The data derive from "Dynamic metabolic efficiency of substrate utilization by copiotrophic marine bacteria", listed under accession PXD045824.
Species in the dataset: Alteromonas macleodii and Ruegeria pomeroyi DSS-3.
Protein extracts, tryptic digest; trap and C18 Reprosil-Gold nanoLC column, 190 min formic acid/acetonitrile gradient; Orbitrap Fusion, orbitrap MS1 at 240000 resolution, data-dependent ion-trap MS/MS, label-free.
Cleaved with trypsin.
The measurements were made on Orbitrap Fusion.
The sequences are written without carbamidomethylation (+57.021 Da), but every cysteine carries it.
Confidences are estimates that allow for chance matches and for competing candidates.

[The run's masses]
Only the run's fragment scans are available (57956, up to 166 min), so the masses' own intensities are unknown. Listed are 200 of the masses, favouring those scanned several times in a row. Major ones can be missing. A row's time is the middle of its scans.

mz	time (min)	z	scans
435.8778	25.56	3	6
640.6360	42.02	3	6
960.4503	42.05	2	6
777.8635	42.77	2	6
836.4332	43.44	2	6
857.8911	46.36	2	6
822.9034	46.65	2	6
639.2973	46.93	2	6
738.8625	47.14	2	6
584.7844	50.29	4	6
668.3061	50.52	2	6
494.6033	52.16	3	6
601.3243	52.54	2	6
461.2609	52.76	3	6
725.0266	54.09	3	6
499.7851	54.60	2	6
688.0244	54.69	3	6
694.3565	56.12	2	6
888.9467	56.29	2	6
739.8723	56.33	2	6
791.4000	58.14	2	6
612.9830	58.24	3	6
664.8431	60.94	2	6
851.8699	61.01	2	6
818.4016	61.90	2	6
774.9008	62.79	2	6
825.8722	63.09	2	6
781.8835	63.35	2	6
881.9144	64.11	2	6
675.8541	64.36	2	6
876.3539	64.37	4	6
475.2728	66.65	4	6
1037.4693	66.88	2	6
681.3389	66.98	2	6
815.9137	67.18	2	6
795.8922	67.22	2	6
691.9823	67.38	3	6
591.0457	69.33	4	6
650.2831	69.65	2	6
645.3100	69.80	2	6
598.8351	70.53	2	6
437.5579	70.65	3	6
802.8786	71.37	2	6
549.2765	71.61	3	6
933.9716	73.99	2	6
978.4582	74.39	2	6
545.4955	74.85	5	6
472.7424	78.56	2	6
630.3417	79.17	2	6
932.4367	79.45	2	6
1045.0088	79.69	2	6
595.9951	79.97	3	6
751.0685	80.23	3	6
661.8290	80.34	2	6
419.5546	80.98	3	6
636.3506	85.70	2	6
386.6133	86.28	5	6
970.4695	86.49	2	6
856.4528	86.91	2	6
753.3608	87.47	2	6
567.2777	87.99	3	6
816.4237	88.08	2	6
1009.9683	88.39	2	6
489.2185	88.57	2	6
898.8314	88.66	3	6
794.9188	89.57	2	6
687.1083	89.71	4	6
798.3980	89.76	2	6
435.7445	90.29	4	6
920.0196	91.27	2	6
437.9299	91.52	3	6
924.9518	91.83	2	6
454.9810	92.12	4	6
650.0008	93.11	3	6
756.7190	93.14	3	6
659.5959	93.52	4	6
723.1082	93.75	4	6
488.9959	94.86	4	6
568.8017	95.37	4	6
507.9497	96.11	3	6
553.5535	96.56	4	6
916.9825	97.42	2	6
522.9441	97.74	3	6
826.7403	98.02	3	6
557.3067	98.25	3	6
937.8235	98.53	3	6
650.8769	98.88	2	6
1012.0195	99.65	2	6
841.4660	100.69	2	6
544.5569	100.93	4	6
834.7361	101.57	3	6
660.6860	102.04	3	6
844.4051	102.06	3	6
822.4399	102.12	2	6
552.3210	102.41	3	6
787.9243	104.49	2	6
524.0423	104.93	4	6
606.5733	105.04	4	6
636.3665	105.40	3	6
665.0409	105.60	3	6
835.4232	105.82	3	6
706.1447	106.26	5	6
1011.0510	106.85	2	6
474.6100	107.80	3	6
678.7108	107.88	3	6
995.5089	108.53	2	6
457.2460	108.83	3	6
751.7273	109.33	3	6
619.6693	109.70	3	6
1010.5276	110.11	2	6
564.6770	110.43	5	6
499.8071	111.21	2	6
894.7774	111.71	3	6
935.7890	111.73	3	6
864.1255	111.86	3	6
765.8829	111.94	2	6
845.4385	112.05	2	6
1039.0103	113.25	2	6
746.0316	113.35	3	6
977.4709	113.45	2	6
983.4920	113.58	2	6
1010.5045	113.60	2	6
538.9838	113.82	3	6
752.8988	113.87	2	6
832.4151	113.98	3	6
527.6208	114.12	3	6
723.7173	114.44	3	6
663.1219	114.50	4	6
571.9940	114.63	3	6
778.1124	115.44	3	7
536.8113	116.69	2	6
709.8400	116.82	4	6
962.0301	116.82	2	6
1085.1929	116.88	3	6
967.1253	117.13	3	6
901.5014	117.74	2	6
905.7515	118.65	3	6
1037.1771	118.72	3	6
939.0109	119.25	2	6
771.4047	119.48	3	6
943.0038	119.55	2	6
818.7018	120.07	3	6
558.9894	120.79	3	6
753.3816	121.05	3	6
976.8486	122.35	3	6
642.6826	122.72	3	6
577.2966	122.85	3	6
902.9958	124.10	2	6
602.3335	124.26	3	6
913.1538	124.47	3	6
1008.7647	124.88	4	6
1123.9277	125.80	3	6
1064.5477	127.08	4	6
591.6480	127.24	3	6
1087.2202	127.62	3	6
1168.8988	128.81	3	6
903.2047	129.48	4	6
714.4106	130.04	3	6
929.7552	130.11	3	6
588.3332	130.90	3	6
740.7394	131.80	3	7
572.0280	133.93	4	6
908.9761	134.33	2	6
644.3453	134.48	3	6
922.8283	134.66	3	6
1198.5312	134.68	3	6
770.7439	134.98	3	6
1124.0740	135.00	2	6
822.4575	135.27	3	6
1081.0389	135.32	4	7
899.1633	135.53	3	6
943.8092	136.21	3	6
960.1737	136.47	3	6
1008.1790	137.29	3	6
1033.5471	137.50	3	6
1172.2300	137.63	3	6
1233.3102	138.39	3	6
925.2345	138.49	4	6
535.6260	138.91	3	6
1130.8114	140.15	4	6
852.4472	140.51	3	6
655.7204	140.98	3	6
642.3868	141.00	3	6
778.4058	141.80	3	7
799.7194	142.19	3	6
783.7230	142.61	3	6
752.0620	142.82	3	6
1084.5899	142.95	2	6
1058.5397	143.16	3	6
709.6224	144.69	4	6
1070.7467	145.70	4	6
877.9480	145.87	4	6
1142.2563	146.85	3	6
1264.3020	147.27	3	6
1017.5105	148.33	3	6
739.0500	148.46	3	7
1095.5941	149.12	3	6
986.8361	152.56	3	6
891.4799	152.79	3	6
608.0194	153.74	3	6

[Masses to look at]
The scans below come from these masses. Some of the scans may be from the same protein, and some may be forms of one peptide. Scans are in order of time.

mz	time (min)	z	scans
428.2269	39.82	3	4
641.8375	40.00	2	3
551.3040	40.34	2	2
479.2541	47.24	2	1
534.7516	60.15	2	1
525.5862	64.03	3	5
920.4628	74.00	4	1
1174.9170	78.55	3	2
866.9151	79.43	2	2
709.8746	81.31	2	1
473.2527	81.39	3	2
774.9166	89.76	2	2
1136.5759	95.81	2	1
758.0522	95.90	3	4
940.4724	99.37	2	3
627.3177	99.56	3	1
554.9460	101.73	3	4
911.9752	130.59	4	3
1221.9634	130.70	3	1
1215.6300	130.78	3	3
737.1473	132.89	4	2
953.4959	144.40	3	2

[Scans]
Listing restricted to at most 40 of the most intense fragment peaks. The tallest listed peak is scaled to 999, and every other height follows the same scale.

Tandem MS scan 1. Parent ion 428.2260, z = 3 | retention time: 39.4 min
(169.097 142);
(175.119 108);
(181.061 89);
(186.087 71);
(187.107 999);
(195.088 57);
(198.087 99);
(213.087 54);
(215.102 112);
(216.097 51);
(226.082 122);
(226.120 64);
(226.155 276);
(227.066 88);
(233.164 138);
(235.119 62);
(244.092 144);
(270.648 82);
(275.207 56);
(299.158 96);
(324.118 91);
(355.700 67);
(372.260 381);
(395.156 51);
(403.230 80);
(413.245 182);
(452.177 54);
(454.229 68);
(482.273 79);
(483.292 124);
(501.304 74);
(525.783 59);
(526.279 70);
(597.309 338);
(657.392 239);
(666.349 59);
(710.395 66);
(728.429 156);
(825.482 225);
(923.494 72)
ID: DVQDPAGVEPKK
Match probability: 0.99
Protein: Peptide synthase (SPO2712, Q5LPY4)
Annotated peaks: 169.097 internal-PA; 187.107 a2; 213.087 internal-DP; 215.102 b2; 216.097 internal-QD-28; 226.120 internal-PAG; 226.155 internal-PK; 244.092 internal-QD; 275.207 y2; 372.260 y3; 413.245 y8^2; 454.229 internal-PAGVE; 483.292 y4-18; 501.304 y4; 525.783 y10-18^2; 526.279 y10-17^2; 657.392 y6; 728.429 y7; 825.482 y8

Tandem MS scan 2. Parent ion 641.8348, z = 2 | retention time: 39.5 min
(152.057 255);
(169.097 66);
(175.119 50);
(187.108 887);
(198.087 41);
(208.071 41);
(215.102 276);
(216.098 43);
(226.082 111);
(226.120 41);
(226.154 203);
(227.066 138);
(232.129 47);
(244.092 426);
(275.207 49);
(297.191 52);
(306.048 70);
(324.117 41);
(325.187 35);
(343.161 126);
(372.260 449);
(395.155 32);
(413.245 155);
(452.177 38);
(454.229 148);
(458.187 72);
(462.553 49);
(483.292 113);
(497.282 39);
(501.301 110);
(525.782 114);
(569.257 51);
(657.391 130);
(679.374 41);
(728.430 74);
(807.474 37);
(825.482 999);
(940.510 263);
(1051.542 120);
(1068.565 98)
The same neutral mass as scan 1, in a different charge state and at about the same time. Shared peaks include scan 1's b2, y2, y3, y4, y6, y7, y8 and y8^2.
ID: DVQDPAGVEPKK
Match probability: 0.99
Protein: Peptide synthase (SPO2712, Q5LPY4)
Annotated peaks: 169.097 internal-PA; 187.108 a2; 215.102 b2; 216.098 internal-QD-28; 226.120 internal-PAG; 226.154 internal-PK; 244.092 internal-QD; 275.207 y2; 325.187 internal-PAGV; 343.161 b3; 372.260 y3; 413.245 y8^2; 454.229 internal-PAGVE; 458.187 b4; 483.292 y4-18; 501.301 y4; 525.782 y10-18^2; 657.391 y6; 728.430 y7; 807.474 y8-18; 825.482 y8; 940.510 y9; 1051.542 y10-17; 1068.565 y10

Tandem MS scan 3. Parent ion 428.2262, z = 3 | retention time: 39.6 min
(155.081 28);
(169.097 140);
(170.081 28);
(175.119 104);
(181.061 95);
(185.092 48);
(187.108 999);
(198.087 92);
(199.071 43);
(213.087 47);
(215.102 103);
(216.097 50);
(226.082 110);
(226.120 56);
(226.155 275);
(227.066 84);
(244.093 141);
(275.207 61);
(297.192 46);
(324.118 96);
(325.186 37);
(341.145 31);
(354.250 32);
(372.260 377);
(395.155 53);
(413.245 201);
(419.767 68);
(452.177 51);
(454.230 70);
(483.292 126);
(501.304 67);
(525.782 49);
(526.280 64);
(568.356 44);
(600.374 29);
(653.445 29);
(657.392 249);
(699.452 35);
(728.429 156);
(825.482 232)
The same precursor as scan 1 and at about the same time. The peaks in common include that scan's b2, y2, y3, y4, y6, y7, y8 and y8^2.
ID: DVQDPAGVEPKK
Match probability: 0.99
Protein: Peptide synthase (SPO2712, Q5LPY4)
Annotated peaks: 169.097 internal-PA; 185.092 internal-DP-28; 187.108 a2; 213.087 internal-DP; 215.102 b2; 216.097 internal-QD-28; 226.120 internal-PAG; 226.155 internal-PK; 244.093 internal-QD; 275.207 y2; 325.186 internal-PAGV; 341.145 internal-QDP; 354.250 y3-18; 372.260 y3; 413.245 y8^2; 454.230 internal-PAGVE; 483.292 y4-18; 501.304 y4; 525.782 y10-18^2; 526.280 y10-18^2 13C; 600.374 y5; 657.392 y6; 728.429 y7; 825.482 y8

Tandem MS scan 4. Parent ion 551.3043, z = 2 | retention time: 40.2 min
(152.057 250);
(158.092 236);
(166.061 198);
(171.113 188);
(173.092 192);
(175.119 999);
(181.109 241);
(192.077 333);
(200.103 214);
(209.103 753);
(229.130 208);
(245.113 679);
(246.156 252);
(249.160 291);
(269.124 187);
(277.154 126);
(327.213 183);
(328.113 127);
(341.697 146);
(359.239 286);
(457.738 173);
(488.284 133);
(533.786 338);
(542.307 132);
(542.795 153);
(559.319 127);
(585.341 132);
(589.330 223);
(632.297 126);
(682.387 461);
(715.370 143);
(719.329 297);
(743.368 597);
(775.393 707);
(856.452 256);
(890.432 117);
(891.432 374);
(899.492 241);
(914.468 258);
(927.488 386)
ID: GLRGETELAR
Match probability: 0.99
Protein: Peptidoglycan binding domain protein (SPO1354, Q5LTQ9)
Annotated peaks: 158.092 y1-17; 171.113 b2; 175.119 y1; 229.130 y2-17; 246.156 y2; 327.213 b3; 359.239 y3; 457.738 y8-17^2; 488.284 y4; 542.795 prec-17^2; 589.330 y5; 715.370 a7; 743.368 b7; 775.393 y7; 856.452 b8; 899.492 a9; 914.468 y8-17; 927.488 b9

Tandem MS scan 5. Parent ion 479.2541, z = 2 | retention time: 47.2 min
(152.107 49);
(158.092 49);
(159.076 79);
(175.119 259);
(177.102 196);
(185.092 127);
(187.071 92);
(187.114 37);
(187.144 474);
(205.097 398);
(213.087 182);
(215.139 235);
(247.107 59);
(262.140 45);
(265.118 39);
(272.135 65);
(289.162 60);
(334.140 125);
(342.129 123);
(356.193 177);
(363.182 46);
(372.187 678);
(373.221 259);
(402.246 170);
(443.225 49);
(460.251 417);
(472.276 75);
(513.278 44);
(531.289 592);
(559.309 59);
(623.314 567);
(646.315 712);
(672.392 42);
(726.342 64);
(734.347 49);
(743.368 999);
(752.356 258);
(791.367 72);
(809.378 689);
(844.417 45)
ID: ITPDELNR
Match probability: 0.99
Protein: Peptidoglycan binding domain protein (SPO1354, Q5LTQ9)
Annotated peaks: 158.092 y1-17; 175.119 y1; 185.092 internal-PD-28; 187.144 a2; 213.087 internal-PD; 215.139 b2; 272.135 y2-17; 289.162 y2; 342.129 internal-PDE; 363.182 y6-18^2; 372.187 y6^2; 402.246 y3; 513.278 y4-18; 531.289 y4; 646.315 y5; 726.342 y6-17; 743.368 y6; 844.417 y7
Likely co-fragmented peptide: FGEYSPTR, 2+, precursor 478.73. Ions: 205.097 b2; 334.140 b3; 373.221 y3; 460.251 y4; 623.314 y5; 752.356 y6; 809.378 y7

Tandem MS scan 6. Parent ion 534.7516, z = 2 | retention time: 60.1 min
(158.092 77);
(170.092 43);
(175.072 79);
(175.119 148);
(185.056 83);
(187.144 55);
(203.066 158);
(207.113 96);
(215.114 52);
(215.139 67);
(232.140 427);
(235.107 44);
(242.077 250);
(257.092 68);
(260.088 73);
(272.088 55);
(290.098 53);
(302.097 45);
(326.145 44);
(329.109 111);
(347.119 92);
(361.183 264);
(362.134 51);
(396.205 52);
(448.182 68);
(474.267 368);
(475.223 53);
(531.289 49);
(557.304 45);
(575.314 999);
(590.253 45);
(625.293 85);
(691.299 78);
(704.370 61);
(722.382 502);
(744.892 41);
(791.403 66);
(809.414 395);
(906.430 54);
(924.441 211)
ID: GSDSFTLEGR
Match probability: 0.99
Protein: Peptidoglycan binding domain protein (SPO1354, Q5LTQ9)
Annotated peaks: 158.092 y1-17; 175.072 internal-SD-28; 175.119 y1; 185.056 internal-SD-18; 187.144 internal-TL-28; 203.066 internal-SD; 207.113 internal-SF-28; 215.114 y2-17; 215.139 internal-TL; 232.140 y2; 235.107 internal-SF; 242.077 b3-18; 260.088 b3; 272.088 internal-SDS-18; 290.098 internal-SDS; 329.109 b4-18; 347.119 b4; 361.183 y3; 396.205 y7-18^2; 474.267 y4; 557.304 y5-18; 575.314 y5; 704.370 y6-18; 722.382 y6; 791.403 y7-18; 809.414 y7; 906.430 y8-18; 924.441 y8

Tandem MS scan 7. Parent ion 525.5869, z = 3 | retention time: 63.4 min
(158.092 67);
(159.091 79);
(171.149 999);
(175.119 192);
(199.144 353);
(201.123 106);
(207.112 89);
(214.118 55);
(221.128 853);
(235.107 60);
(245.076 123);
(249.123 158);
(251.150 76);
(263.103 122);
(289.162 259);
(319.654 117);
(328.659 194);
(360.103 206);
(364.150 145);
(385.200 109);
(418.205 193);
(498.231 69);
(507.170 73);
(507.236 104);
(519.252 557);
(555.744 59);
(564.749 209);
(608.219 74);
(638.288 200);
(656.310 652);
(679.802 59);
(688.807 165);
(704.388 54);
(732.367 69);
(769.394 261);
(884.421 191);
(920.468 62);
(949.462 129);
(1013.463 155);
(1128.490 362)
ID: VVTFDEDIHTEGGR
Match probability: 0.99
Protein: Peptide synthase (SPO2712, Q5LPY4)
Annotated peaks: 158.092 y1-17; 171.149 a2; 175.119 y1; 199.144 b2; 201.123 internal-VT; 221.128 internal-TF-28; 235.107 internal-FD-28; 245.076 internal-DE; 249.123 internal-TF; 251.150 internal-IH; 263.103 internal-FD; 289.162 y3; 319.654 y6-18^2; 328.659 y6^2; 360.103 internal-DED; 364.150 internal-TFD; 385.200 y7^2; 418.205 y4; 498.231 y9-18^2; 507.170 internal-FDED; 507.236 y9^2; 519.252 y5; 555.744 y10-18^2; 564.749 y10^2; 638.288 y11^2; 656.310 y6; 679.802 y12-18^2; 688.807 y12^2; 769.394 y7; 884.421 y8; 1013.463 y9; 1128.490 y10

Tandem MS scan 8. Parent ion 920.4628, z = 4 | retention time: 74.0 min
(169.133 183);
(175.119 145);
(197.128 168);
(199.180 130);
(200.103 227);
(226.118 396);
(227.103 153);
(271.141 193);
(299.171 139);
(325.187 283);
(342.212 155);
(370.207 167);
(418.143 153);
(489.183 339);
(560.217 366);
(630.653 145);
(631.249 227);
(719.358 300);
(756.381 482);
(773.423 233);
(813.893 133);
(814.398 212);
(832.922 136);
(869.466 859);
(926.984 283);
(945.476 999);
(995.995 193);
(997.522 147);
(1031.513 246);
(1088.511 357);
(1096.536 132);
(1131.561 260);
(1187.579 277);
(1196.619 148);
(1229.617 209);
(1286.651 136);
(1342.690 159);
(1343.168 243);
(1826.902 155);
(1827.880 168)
ID: GAAVAPVEQTAPEPVAEATPQVQPEPADETPAQARR
Match probability: 0.90
Protein: Peptidoglycan binding domain protein (SPO1354, Q5LTQ9)
Annotated peaks: 175.119 y1; 200.103 b3; 271.141 internal-AQA; 299.171 b4; 325.187 internal-PQV; 342.212 a5; 370.207 b5; 630.653 y17^3; 719.358 y13^2; 832.922 y15^2; 945.476 y17^2; 995.995 y18^2; 1031.513 y19^2; 1131.561 y21^2; 1229.617 y23^2

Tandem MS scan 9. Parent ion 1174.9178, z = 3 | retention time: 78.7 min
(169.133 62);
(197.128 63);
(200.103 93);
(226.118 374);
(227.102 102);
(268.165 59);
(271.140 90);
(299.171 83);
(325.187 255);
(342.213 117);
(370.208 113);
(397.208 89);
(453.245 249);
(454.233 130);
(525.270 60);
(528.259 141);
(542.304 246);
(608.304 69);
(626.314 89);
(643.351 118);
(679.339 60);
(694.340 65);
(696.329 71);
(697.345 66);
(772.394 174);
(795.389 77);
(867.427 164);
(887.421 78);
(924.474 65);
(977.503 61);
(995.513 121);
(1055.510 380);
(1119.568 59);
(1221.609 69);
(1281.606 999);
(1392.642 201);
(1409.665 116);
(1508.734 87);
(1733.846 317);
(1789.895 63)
Compared with scan 8, this peptide measures about 156.09 Da lighter. The peaks in common include scan 8's b3, b4 and b5. Moved by the same mass, divided by the ion's charge: that scan's y17^2 to 867.427 (y16^2 here).
ID: GAAVAPVEQTAPEPVAEATPQVQPEPADETPAQAR
Match probability: 0.90
Protein: Peptidoglycan binding domain protein (SPO1354, Q5LTQ9)
Annotated peaks: 169.133 internal-PV-28; 197.128 internal-PV; 200.103 b3; 226.118 internal-PQ; 227.102 internal-PE; 268.165 internal-VAP; 271.140 internal-AQA; 299.171 b4; 325.187 internal-PQV; 342.213 a5; 370.208 b5; 397.208 internal-APVE; 453.245 internal-PQVQ; 528.259 y10^2; 542.304 y5; 626.314 internal-PVEQTA; 643.351 y6; 679.339 internal-PQVQPE; 696.329 y13-18^2; 772.394 y7; 867.427 y16^2; 887.421 y8; 924.474 b10; 977.503 b11-18; 995.513 b11; 1055.510 y10; 1221.609 b13; 1281.606 y12; 1392.642 y13-17; 1409.665 y13; 1508.734 y14; 1733.846 y16; 1789.895 b19

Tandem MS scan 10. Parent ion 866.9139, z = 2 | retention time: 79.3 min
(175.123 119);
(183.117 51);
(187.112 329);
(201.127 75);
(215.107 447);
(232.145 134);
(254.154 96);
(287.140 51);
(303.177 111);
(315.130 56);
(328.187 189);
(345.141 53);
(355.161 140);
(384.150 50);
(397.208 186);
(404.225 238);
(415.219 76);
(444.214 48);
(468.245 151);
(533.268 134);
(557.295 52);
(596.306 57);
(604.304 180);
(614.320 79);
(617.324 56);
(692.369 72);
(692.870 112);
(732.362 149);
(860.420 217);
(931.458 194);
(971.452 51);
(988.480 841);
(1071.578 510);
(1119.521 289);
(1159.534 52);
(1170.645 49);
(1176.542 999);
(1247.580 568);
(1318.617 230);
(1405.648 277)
ID: DVLSAAGMGAQQAETAGR
Match probability: 0.99
Protein: Peptidoglycan binding domain protein (SPO1354, Q5LTQ9)
Annotated peaks: 303.177 y3; 328.187 b3; 397.208 b4-18; 404.225 y4; 415.219 b4; 468.245 b5-18; 533.268 y5; 557.295 b6; 596.306 b7-18; 604.304 y6; 614.320 b7; 732.362 y7; 860.420 y8; 931.458 y9; 971.452 y10-17; 988.480 y10; 1119.521 y11; 1176.542 y12; 1247.580 y13; 1318.617 y14; 1405.648 y15

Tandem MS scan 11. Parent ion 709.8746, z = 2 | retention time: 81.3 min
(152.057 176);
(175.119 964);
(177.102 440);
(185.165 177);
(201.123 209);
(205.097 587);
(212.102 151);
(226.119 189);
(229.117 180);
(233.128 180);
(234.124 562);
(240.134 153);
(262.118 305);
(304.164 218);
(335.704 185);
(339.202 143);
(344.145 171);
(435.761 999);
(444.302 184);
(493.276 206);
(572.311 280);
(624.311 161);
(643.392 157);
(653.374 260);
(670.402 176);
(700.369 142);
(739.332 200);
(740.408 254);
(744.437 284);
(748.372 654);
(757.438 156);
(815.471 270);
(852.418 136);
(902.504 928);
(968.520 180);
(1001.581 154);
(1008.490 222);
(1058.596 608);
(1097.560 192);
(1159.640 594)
ID: GFVEDLSPEIRR as its M+1 isotope
Match probability: 0.99
Protein: Peptide synthase (SPO2712, Q5LPY4)
Annotated peaks: 175.119 y1; 177.102 a2; 201.123 internal-LS; 205.097 b2; 229.117 internal-VE; 304.164 b3; 344.145 internal-VED; 435.761 y7^2; 444.302 y3; 493.276 y8^2; 653.374 y5-17; 670.402 y5; 700.369 prec-18^2; 740.408 y6-17; 757.438 y6; 968.520 y8-17; 1097.560 y9-17

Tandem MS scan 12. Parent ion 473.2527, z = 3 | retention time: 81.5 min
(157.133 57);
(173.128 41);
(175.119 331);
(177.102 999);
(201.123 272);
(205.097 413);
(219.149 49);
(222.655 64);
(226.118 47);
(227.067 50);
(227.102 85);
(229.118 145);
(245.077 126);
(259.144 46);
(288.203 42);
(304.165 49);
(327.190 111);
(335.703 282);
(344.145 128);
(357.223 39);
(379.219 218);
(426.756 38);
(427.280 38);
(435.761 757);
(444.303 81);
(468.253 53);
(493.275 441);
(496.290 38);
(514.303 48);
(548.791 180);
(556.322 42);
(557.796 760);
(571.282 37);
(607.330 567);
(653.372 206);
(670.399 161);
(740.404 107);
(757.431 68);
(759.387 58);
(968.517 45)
ID: GFVEDLSPEIRR
Match probability: 0.99
Protein: Peptide synthase (SPO2712, Q5LPY4)
Annotated peaks: 173.128 internal-LS-28; 175.119 y1; 177.102 a2; 201.123 internal-LS; 205.097 b2; 222.655 y3^2; 227.067 internal-ED-18; 227.102 internal-PE; 229.118 internal-VE; 245.077 internal-ED; 304.165 b3; 327.190 y5-17^2; 335.703 y5^2; 344.145 internal-VED; 379.219 y6^2; 426.756 y7-18^2; 427.280 y3-17; 435.761 y7^2; 444.303 y3; 493.275 y8^2; 496.290 internal-PEIR; 548.791 y9-18^2; 556.322 y4-17; 557.796 y9^2; 607.330 y10^2; 653.372 y5-17; 670.399 y5; 740.404 y6-17; 757.431 y6; 968.517 y8-17

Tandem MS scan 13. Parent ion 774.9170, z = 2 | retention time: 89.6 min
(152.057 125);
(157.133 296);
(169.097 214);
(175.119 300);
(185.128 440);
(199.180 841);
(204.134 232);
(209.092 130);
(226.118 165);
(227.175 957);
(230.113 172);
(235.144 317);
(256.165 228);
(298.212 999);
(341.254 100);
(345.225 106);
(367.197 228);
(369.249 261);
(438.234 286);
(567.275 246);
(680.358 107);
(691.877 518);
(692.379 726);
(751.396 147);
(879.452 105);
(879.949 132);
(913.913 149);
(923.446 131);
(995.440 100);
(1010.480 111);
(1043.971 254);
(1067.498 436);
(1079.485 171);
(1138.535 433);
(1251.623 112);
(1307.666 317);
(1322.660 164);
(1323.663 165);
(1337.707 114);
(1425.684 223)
ID: LIALAGSGDAIEAYGK
Match probability: 0.99
Protein: Peptide synthase (SPO2712, Q5LPY4)
Annotated peaks: 157.133 internal-IA-28; 185.128 internal-IA; 199.180 a2; 204.134 y2; 227.175 b2; 256.165 internal-ALA; 298.212 b3; 367.197 y3; 369.249 internal-IALA; 438.234 y4; 567.275 y5; 680.358 y6; 751.396 y7; 923.446 y9; 1010.480 y10; 1067.498 y11; 1138.535 y12; 1251.623 y13; 1322.660 y14; 1323.663 y14 13C

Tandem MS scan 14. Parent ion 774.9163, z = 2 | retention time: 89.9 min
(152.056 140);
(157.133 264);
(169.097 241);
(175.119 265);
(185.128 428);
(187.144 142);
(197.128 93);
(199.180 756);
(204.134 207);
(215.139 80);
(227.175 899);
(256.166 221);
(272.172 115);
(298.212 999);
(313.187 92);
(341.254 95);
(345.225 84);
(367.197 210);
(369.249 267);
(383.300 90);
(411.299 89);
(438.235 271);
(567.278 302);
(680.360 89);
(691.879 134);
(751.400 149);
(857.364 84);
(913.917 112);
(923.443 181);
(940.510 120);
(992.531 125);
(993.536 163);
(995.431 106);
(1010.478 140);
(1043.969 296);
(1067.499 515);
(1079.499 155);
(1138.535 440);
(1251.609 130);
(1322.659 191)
Same precursor as scan 13 and at about the same time. Recurring here: scan 13's y6, y7, y9, y10, y11, y12, y13 and y14.
ID: LIALAGSGDAIEAYGK
Match probability: 0.99
Protein: Peptide synthase (SPO2712, Q5LPY4)
Annotated peaks: 157.133 internal-IA-28; 185.128 internal-IA; 199.180 a2; 204.134 y2; 227.175 b2; 256.166 internal-ALA; 298.212 b3; 313.187 internal-ALAG; 367.197 y3; 369.249 internal-IALA; 383.300 a4; 411.299 b4; 438.235 y4; 567.278 y5; 680.360 y6; 751.400 y7; 923.443 y9; 1010.478 y10; 1067.499 y11; 1138.535 y12; 1251.609 y13; 1322.659 y14

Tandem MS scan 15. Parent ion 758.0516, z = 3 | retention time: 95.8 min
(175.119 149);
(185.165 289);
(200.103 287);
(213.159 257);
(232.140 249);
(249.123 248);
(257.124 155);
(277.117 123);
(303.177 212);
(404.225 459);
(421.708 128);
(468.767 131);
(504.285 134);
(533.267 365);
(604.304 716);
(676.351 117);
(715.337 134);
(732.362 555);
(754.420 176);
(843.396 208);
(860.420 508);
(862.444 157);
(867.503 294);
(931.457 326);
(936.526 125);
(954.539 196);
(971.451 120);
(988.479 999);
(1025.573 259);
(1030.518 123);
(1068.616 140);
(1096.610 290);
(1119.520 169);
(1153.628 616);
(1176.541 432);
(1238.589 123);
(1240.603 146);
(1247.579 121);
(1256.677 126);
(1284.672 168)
Relative to scan 10, this peptide measures about 539.32 Da heavier. The peaks in common include that scan's y6, y7, y8, y9, y10, y11, y12 and y13. Shifted by that mass: scan 10's b3 to 867.503 (b8 here), b4 to 954.539 (b9 here), b6 to 1096.610 (b11 here), b7 to 1153.628 (b12 here).
ID: AQALRDVLSAAGMGAQQAETAGR
Match probability: 0.99
Protein: Peptidoglycan binding domain protein (SPO1354, Q5LTQ9)
Annotated peaks: 175.119 y1; 185.165 internal-VL-28; 200.103 b2; 213.159 internal-VL; 232.140 y2; 257.124 internal-QQ; 303.177 y3; 404.225 y4; 421.708 y8-18^2; 468.767 b9-18^2; 504.285 b10-18^2; 533.267 y5; 604.304 y6; 715.337 y7-17; 732.362 y7; 754.420 b7; 843.396 y8-17; 860.420 y8; 867.503 b8; 931.457 y9; 936.526 b9-18; 954.539 b9; 971.451 y10-17; 988.479 y10; 1025.573 b10; 1068.616 a11; 1096.610 b11; 1119.520 y11; 1153.628 b12; 1176.541 y12; 1247.579 y13; 1256.677 a13; 1284.672 b13

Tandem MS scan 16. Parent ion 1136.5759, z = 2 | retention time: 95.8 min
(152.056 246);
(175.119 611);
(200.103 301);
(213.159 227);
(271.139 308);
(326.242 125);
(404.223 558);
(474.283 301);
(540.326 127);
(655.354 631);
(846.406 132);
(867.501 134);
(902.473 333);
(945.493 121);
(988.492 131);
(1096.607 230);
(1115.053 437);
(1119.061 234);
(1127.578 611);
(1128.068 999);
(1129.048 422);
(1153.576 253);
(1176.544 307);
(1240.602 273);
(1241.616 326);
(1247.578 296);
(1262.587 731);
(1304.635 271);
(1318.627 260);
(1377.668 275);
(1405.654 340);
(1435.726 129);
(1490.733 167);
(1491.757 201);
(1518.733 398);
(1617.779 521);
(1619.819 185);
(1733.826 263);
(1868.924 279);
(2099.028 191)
The same neutral mass as scan 15, in a different charge state and at about the same time. The peaks in common include scan 15's b2, b8, b11, y1, y4, y10, y12 and y13.
ID: AQALRDVLSAAGMGAQQAETAGR
Match probability: 0.99
Protein: Peptidoglycan binding domain protein (SPO1354, Q5LTQ9)
Annotated peaks: 175.119 y1; 200.103 b2; 213.159 internal-VL; 271.139 b3; 404.223 y4; 540.326 b5; 655.354 b6; 867.501 b8; 988.492 y10; 1096.607 b11; 1127.578 prec-18^2; 1128.068 prec-17^2; 1176.544 y12; 1247.578 y13; 1318.627 y14; 1405.654 y15; 1518.733 y16; 1617.779 y17; 1868.924 b19

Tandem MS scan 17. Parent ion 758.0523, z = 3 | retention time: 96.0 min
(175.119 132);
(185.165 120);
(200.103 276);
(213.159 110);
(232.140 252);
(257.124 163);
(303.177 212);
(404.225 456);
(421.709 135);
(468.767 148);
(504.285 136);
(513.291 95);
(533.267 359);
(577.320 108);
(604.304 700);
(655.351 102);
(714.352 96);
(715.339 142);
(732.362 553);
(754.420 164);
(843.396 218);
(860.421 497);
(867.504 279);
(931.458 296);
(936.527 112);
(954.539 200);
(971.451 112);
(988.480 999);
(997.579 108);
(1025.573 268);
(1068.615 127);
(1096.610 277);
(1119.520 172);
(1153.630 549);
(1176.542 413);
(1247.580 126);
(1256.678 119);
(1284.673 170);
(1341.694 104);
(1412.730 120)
Same precursor as scan 15 and at about the same time. The peaks in common include scan 15's y6, y7, y8, y9, y10, y11, y12 and y13.
ID: AQALRDVLSAAGMGAQQAETAGR
Match probability: 0.99
Protein: Peptidoglycan binding domain protein (SPO1354, Q5LTQ9)
Annotated peaks: 175.119 y1; 185.165 internal-VL-28; 200.103 b2; 213.159 internal-VL; 232.140 y2; 257.124 internal-QQ; 303.177 y3; 404.225 y4; 421.709 y8-18^2; 468.767 b9-18^2; 504.285 b10-18^2; 513.291 b10^2; 533.267 y5; 577.320 b12^2; 604.304 y6; 655.351 b6; 714.352 y7-18; 715.339 y7-17; 732.362 y7; 754.420 b7; 843.396 y8-17; 860.421 y8; 867.504 b8; 931.458 y9; 936.527 b9-18; 954.539 b9; 971.451 y10-17; 988.480 y10; 997.579 a10; 1025.573 b10; 1068.615 a11; 1096.610 b11; 1119.520 y11; 1153.630 b12; 1176.542 y12; 1247.580 y13; 1256.678 a13; 1284.673 b13; 1341.694 b14; 1412.730 b15

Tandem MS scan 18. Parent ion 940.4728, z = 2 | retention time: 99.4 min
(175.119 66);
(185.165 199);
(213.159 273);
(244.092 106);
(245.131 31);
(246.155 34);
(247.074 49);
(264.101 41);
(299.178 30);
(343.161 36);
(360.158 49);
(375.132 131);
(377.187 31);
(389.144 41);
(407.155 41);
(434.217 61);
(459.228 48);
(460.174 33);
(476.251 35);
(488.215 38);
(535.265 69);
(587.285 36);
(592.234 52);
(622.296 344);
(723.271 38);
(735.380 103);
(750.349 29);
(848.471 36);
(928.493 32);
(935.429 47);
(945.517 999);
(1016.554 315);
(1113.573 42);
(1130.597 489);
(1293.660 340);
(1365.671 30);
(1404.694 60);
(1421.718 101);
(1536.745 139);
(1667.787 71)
ID: VLMDQYNAPLISTGMAR
Match probability: 0.99
Protein: Peptidoglycan binding domain protein (SPO1354, Q5LTQ9)
Annotated peaks: 175.119 y1; 185.165 a2; 213.159 b2; 244.092 internal-DQ; 245.131 internal-LM; 246.155 y2; 247.074 internal-MD; 360.158 internal-LMD; 375.132 internal-MDQ; 407.155 internal-DQY; 434.217 y4; 459.228 b4; 488.215 internal-LMDQ; 535.265 y5; 587.285 b5; 622.296 y6; 735.380 y7; 750.349 b6; 848.471 y8; 928.493 y9-17; 935.429 b8; 945.517 y9; 1016.554 y10; 1113.573 y11-17; 1130.597 y11; 1293.660 y12; 1404.694 y13-17; 1421.718 y13; 1536.745 y14; 1667.787 y15

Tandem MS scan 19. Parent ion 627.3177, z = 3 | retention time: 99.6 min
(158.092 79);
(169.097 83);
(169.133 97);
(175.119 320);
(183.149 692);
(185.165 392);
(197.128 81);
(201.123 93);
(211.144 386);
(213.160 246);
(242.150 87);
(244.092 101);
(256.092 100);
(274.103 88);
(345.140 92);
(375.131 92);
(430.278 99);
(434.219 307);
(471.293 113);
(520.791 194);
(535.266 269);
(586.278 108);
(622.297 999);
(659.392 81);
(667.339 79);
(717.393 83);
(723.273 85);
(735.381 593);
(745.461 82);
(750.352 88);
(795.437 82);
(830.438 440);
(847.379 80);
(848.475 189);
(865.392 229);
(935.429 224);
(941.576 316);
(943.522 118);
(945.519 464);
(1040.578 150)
The same neutral mass as scan 18, in a different charge state and at about the same time. Shared peaks include that scan's b6, b8, y1, y4, y5, y6, y7 and y9.
ID: VLMDQYNAPLISTGMAR
Match probability: 0.99
Protein: Peptidoglycan binding domain protein (SPO1354, Q5LTQ9)
Annotated peaks: 158.092 y1-17; 169.097 internal-AP; 175.119 y1; 183.149 internal-PL-28; 185.165 a2; 201.123 internal-IS; 211.144 internal-PL; 213.160 b2; 244.092 internal-DQ; 375.131 internal-MDQ; 434.219 y4; 535.266 y5; 622.297 y6; 735.381 y7; 750.352 b6; 935.429 b8; 945.519 y9

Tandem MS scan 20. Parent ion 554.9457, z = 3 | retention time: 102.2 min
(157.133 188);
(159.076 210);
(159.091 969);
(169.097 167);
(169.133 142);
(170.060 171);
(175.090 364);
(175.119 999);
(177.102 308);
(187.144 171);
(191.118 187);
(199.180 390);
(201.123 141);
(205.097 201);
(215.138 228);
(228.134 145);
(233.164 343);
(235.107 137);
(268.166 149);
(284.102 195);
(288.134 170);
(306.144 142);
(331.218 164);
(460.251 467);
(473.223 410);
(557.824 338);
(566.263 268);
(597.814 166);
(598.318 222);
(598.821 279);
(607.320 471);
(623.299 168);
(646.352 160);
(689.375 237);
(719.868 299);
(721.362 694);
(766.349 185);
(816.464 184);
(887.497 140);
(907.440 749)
ID: GFTLIWPTGDEDRR
Match probability: 0.90
Protein: Peptidoglycan binding domain protein (SPO1354, Q5LTQ9)
Annotated peaks: 159.091 imm W; 175.119 y1; 177.102 a2; 205.097 b2; 288.134 b3-18; 306.144 b3; 331.218 y2; 473.223 y8^2; 566.263 y9^2; 721.362 y12-17^2

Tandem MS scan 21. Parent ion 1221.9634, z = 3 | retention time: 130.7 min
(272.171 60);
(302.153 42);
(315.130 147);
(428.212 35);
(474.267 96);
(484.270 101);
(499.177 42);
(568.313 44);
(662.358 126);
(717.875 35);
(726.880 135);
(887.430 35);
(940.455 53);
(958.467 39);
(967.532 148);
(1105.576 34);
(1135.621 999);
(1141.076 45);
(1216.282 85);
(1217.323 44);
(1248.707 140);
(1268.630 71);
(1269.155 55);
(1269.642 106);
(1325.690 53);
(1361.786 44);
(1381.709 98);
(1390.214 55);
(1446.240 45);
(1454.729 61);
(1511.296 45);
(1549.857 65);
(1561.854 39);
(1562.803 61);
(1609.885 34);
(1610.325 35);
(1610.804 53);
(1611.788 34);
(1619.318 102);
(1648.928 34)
ID: LGLMAQTGDAGGPVIDDQGTVVGM[Oxidation]LLPAPATGQQLPR as its M+3 isotope
Match probability: 0.85
Protein: Peptidoglycan binding domain protein (SPO1354, Q5LTQ9)
Annotated peaks: 272.171 y2; 302.153 internal-GLM; 484.270 y9^2; 568.313 y11^2; 887.430 b9; 940.455 b10-18; 958.467 b10; 967.532 y9; 1135.621 y11; 1248.707 y12; 1268.630 b14; 1269.642 b14 13C; 1361.786 y13; 1381.709 b15

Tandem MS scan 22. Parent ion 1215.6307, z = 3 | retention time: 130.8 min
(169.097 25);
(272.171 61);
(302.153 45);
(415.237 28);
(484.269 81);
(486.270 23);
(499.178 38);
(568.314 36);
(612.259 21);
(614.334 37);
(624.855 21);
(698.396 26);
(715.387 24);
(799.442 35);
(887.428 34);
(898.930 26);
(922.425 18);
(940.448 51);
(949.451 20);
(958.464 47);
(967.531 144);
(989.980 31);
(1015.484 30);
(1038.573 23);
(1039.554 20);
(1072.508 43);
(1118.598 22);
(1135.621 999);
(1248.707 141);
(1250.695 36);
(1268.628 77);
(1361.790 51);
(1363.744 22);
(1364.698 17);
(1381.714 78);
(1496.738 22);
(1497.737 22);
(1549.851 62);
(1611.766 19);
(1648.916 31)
ID: LGLMAQTGDAGGPVIDDQGTVVGMLLPAPATGQQLPR
Match probability: 0.98
Protein: Peptidoglycan binding domain protein (SPO1354, Q5LTQ9)
Annotated peaks: 169.097 internal-PA; 272.171 y2; 302.153 internal-GLM; 415.237 b4; 484.269 y9^2; 486.270 b5; 568.314 y11^2; 614.334 b6; 624.855 y12^2; 698.396 y6; 715.387 b7; 799.442 y7; 887.428 b9; 940.448 b10-18; 958.464 b10; 967.531 y9; 1015.484 b11; 1038.573 y10; 1072.508 b12; 1118.598 y11-17; 1135.621 y11; 1248.707 y12; 1268.628 b14; 1361.790 y13; 1364.698 b15-17; 1381.714 b15; 1496.738 b16; 1497.737 b16 13C; 1549.851 y15; 1611.766 b17; 1648.916 y16

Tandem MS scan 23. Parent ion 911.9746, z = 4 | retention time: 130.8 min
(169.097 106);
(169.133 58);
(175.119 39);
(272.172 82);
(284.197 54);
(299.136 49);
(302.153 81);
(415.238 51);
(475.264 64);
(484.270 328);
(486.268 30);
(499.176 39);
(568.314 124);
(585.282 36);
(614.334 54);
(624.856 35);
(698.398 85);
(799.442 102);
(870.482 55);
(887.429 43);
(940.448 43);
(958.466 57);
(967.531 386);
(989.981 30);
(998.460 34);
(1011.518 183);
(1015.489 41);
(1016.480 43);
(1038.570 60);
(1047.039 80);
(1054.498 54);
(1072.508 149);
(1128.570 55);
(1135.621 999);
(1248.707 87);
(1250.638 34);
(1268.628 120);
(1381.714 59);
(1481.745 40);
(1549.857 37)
Same neutral mass as scan 22, at another charge and at about the same time. Recurring here: scan 22's y9, y9^2, y10, y11, y11^2, y12, y12^2 and y15.
ID: LGLMAQTGDAGGPVIDDQGTVVGMLLPAPATGQQLPR
Match probability: 0.99
Protein: Peptidoglycan binding domain protein (SPO1354, Q5LTQ9)
Annotated peaks: 169.097 internal-PA; 175.119 y1; 272.172 y2; 284.197 b3; 302.153 internal-GLM; 415.238 b4; 475.264 y9-18^2; 484.270 y9^2; 568.314 y11^2; 614.334 b6; 624.856 y12^2; 698.398 y6; 799.442 y7; 870.482 y8; 887.429 b9; 940.448 b10-18; 958.466 b10; 967.531 y9; 998.460 b11-17; 1015.489 b11; 1038.570 y10; 1054.498 b12-18; 1072.508 b12; 1135.621 y11; 1248.707 y12; 1268.628 b14; 1381.714 b15; 1549.857 y15

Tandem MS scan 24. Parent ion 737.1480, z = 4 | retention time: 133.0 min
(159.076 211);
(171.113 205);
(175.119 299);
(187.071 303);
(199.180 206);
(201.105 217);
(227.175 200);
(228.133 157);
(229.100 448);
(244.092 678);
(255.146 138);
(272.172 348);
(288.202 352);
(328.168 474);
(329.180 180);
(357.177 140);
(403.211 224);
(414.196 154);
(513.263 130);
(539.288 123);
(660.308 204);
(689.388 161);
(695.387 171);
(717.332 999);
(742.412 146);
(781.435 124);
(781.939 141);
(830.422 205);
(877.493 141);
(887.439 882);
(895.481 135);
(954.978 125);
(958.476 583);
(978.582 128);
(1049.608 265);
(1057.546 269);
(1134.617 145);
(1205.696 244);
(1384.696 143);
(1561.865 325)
ID: DAGLGVAVLRPEQALAPMVVAGLGQEMPR
Match probability: 0.99
Protein: Peptidoglycan binding domain protein (SPO1354, Q5LTQ9)
Annotated peaks: 159.076 a2; 171.113 internal-GL; 175.119 y1; 187.071 b2; 201.105 internal-PM-28; 228.133 internal-GLG; 229.100 internal-PM; 244.092 b3; 255.146 y2-17; 272.172 y2; 328.168 internal-PMV; 329.180 a4; 357.177 b4; 403.211 y3; 414.196 b5; 513.263 b6; 660.308 y5; 717.332 y6; 781.435 b16^2; 781.939 b16^2 13C; 830.422 y7; 887.439 y8; 895.481 b18^2; 958.476 y9; 1049.608 b11; 1057.546 y10; 1134.617 b24-18^2; 1384.696 y13; 1561.865 b16

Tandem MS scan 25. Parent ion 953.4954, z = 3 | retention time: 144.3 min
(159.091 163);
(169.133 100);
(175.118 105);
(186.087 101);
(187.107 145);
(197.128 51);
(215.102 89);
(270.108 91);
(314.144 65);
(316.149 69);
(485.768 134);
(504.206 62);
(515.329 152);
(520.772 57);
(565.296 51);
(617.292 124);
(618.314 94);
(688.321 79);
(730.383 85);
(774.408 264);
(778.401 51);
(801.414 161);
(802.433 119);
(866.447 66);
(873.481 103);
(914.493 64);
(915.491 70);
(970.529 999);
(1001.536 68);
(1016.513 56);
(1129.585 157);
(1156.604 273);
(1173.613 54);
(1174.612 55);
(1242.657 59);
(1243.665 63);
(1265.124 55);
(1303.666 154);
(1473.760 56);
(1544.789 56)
ID: IPGDSFIALSGALGQQFWPVGSDLLNR
Match probability: 0.99
Protein: Peptidoglycan binding domain protein (SPO1354, Q5LTQ9)
Annotated peaks: 159.091 imm W; 169.133 internal-PV-28; 175.118 y1; 186.087 internal-GQ; 197.128 internal-PV; 270.108 internal-PGD; 314.144 internal-GQQ; 316.149 internal-SDL; 485.768 y9^2; 504.206 internal-PGDSF; 515.329 y4; 617.292 b6; 730.383 b7; 774.408 y7; 801.414 b8; 873.481 y8; 914.493 b9; 915.491 b9 13C; 970.529 y9; 1001.536 b10; 1129.585 b12; 1156.604 y10; 1242.657 b13; 1243.665 b13 13C; 1303.666 y11

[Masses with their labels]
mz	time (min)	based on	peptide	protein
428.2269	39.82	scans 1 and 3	DVQDPAGVEPKK	Peptide synthase (Q5LPY4)
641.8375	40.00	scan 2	DVQDPAGVEPKK	Peptide synthase (Q5LPY4)
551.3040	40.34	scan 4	GLRGETELAR	Peptidoglycan binding domain protein (Q5LTQ9)
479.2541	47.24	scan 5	ITPDELNR	Peptidoglycan binding domain protein (Q5LTQ9)
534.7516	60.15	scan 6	GSDSFTLEGR	Peptidoglycan binding domain protein (Q5LTQ9)
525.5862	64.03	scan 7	VVTFDEDIHTEGGR	Peptide synthase (Q5LPY4)
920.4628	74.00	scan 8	GAAVAPVEQTAPEPVAEATPQVQPEPADETPAQARR	Peptidoglycan binding domain protein (Q5LTQ9)
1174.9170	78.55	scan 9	GAAVAPVEQTAPEPVAEATPQVQPEPADETPAQAR	Peptidoglycan binding domain protein (Q5LTQ9)
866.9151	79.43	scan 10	DVLSAAGMGAQQAETAGR	Peptidoglycan binding domain protein (Q5LTQ9)
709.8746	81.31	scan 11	GFVEDLSPEIRR as its M+1 isotope	Peptide synthase (Q5LPY4)
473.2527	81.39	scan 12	GFVEDLSPEIRR	Peptide synthase (Q5LPY4)
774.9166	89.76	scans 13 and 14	LIALAGSGDAIEAYGK	Peptide synthase (Q5LPY4)
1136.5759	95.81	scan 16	AQALRDVLSAAGMGAQQAETAGR	Peptidoglycan binding domain protein (Q5LTQ9)
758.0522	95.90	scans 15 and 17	AQALRDVLSAAGMGAQQAETAGR	Peptidoglycan binding domain protein (Q5LTQ9)
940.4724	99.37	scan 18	VLMDQYNAPLISTGMAR	Peptidoglycan binding domain protein (Q5LTQ9)
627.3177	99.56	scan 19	VLMDQYNAPLISTGMAR	Peptidoglycan binding domain protein (Q5LTQ9)
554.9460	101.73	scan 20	GFTLIWPTGDEDRR	Peptidoglycan binding domain protein (Q5LTQ9)
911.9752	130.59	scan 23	LGLMAQTGDAGGPVIDDQGTVVGMLLPAPATGQQLPR	Peptidoglycan binding domain protein (Q5LTQ9)
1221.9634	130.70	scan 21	LGLMAQTGDAGGPVIDDQGTVVGM[Oxidation]LLPAPATGQQLPR as its M+3 isotope	Peptidoglycan binding domain protein (Q5LTQ9)
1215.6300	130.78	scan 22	LGLMAQTGDAGGPVIDDQGTVVGMLLPAPATGQQLPR	Peptidoglycan binding domain protein (Q5LTQ9)
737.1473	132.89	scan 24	DAGLGVAVLRPEQALAPMVVAGLGQEMPR	Peptidoglycan binding domain protein (Q5LTQ9)
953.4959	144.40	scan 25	IPGDSFIALSGALGQQFWPVGSDLLNR	Peptidoglycan binding domain protein (Q5LTQ9)

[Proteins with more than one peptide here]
- Scans 1, 2, 3, 7, 11, 12, 13 and 14: 4 peptides of Peptide synthase (SPO2712, Q5LPY4). These scans cover residues 8-21, 44-55, 68-83 and 193-204 of its 204 residues.
- Scans 4, 5, 6, 8, 9, 10, 15, 16, 17, 18, 19, 20, 21, 22, 23, 24 and 25: 12 peptides of Peptidoglycan binding domain protein (SPO1354, Q5LTQ9). These scans cover residues 147-209, 270-286, 359-368, 387-400, 483-511, 542-588 and 596-626 of its 639 residues.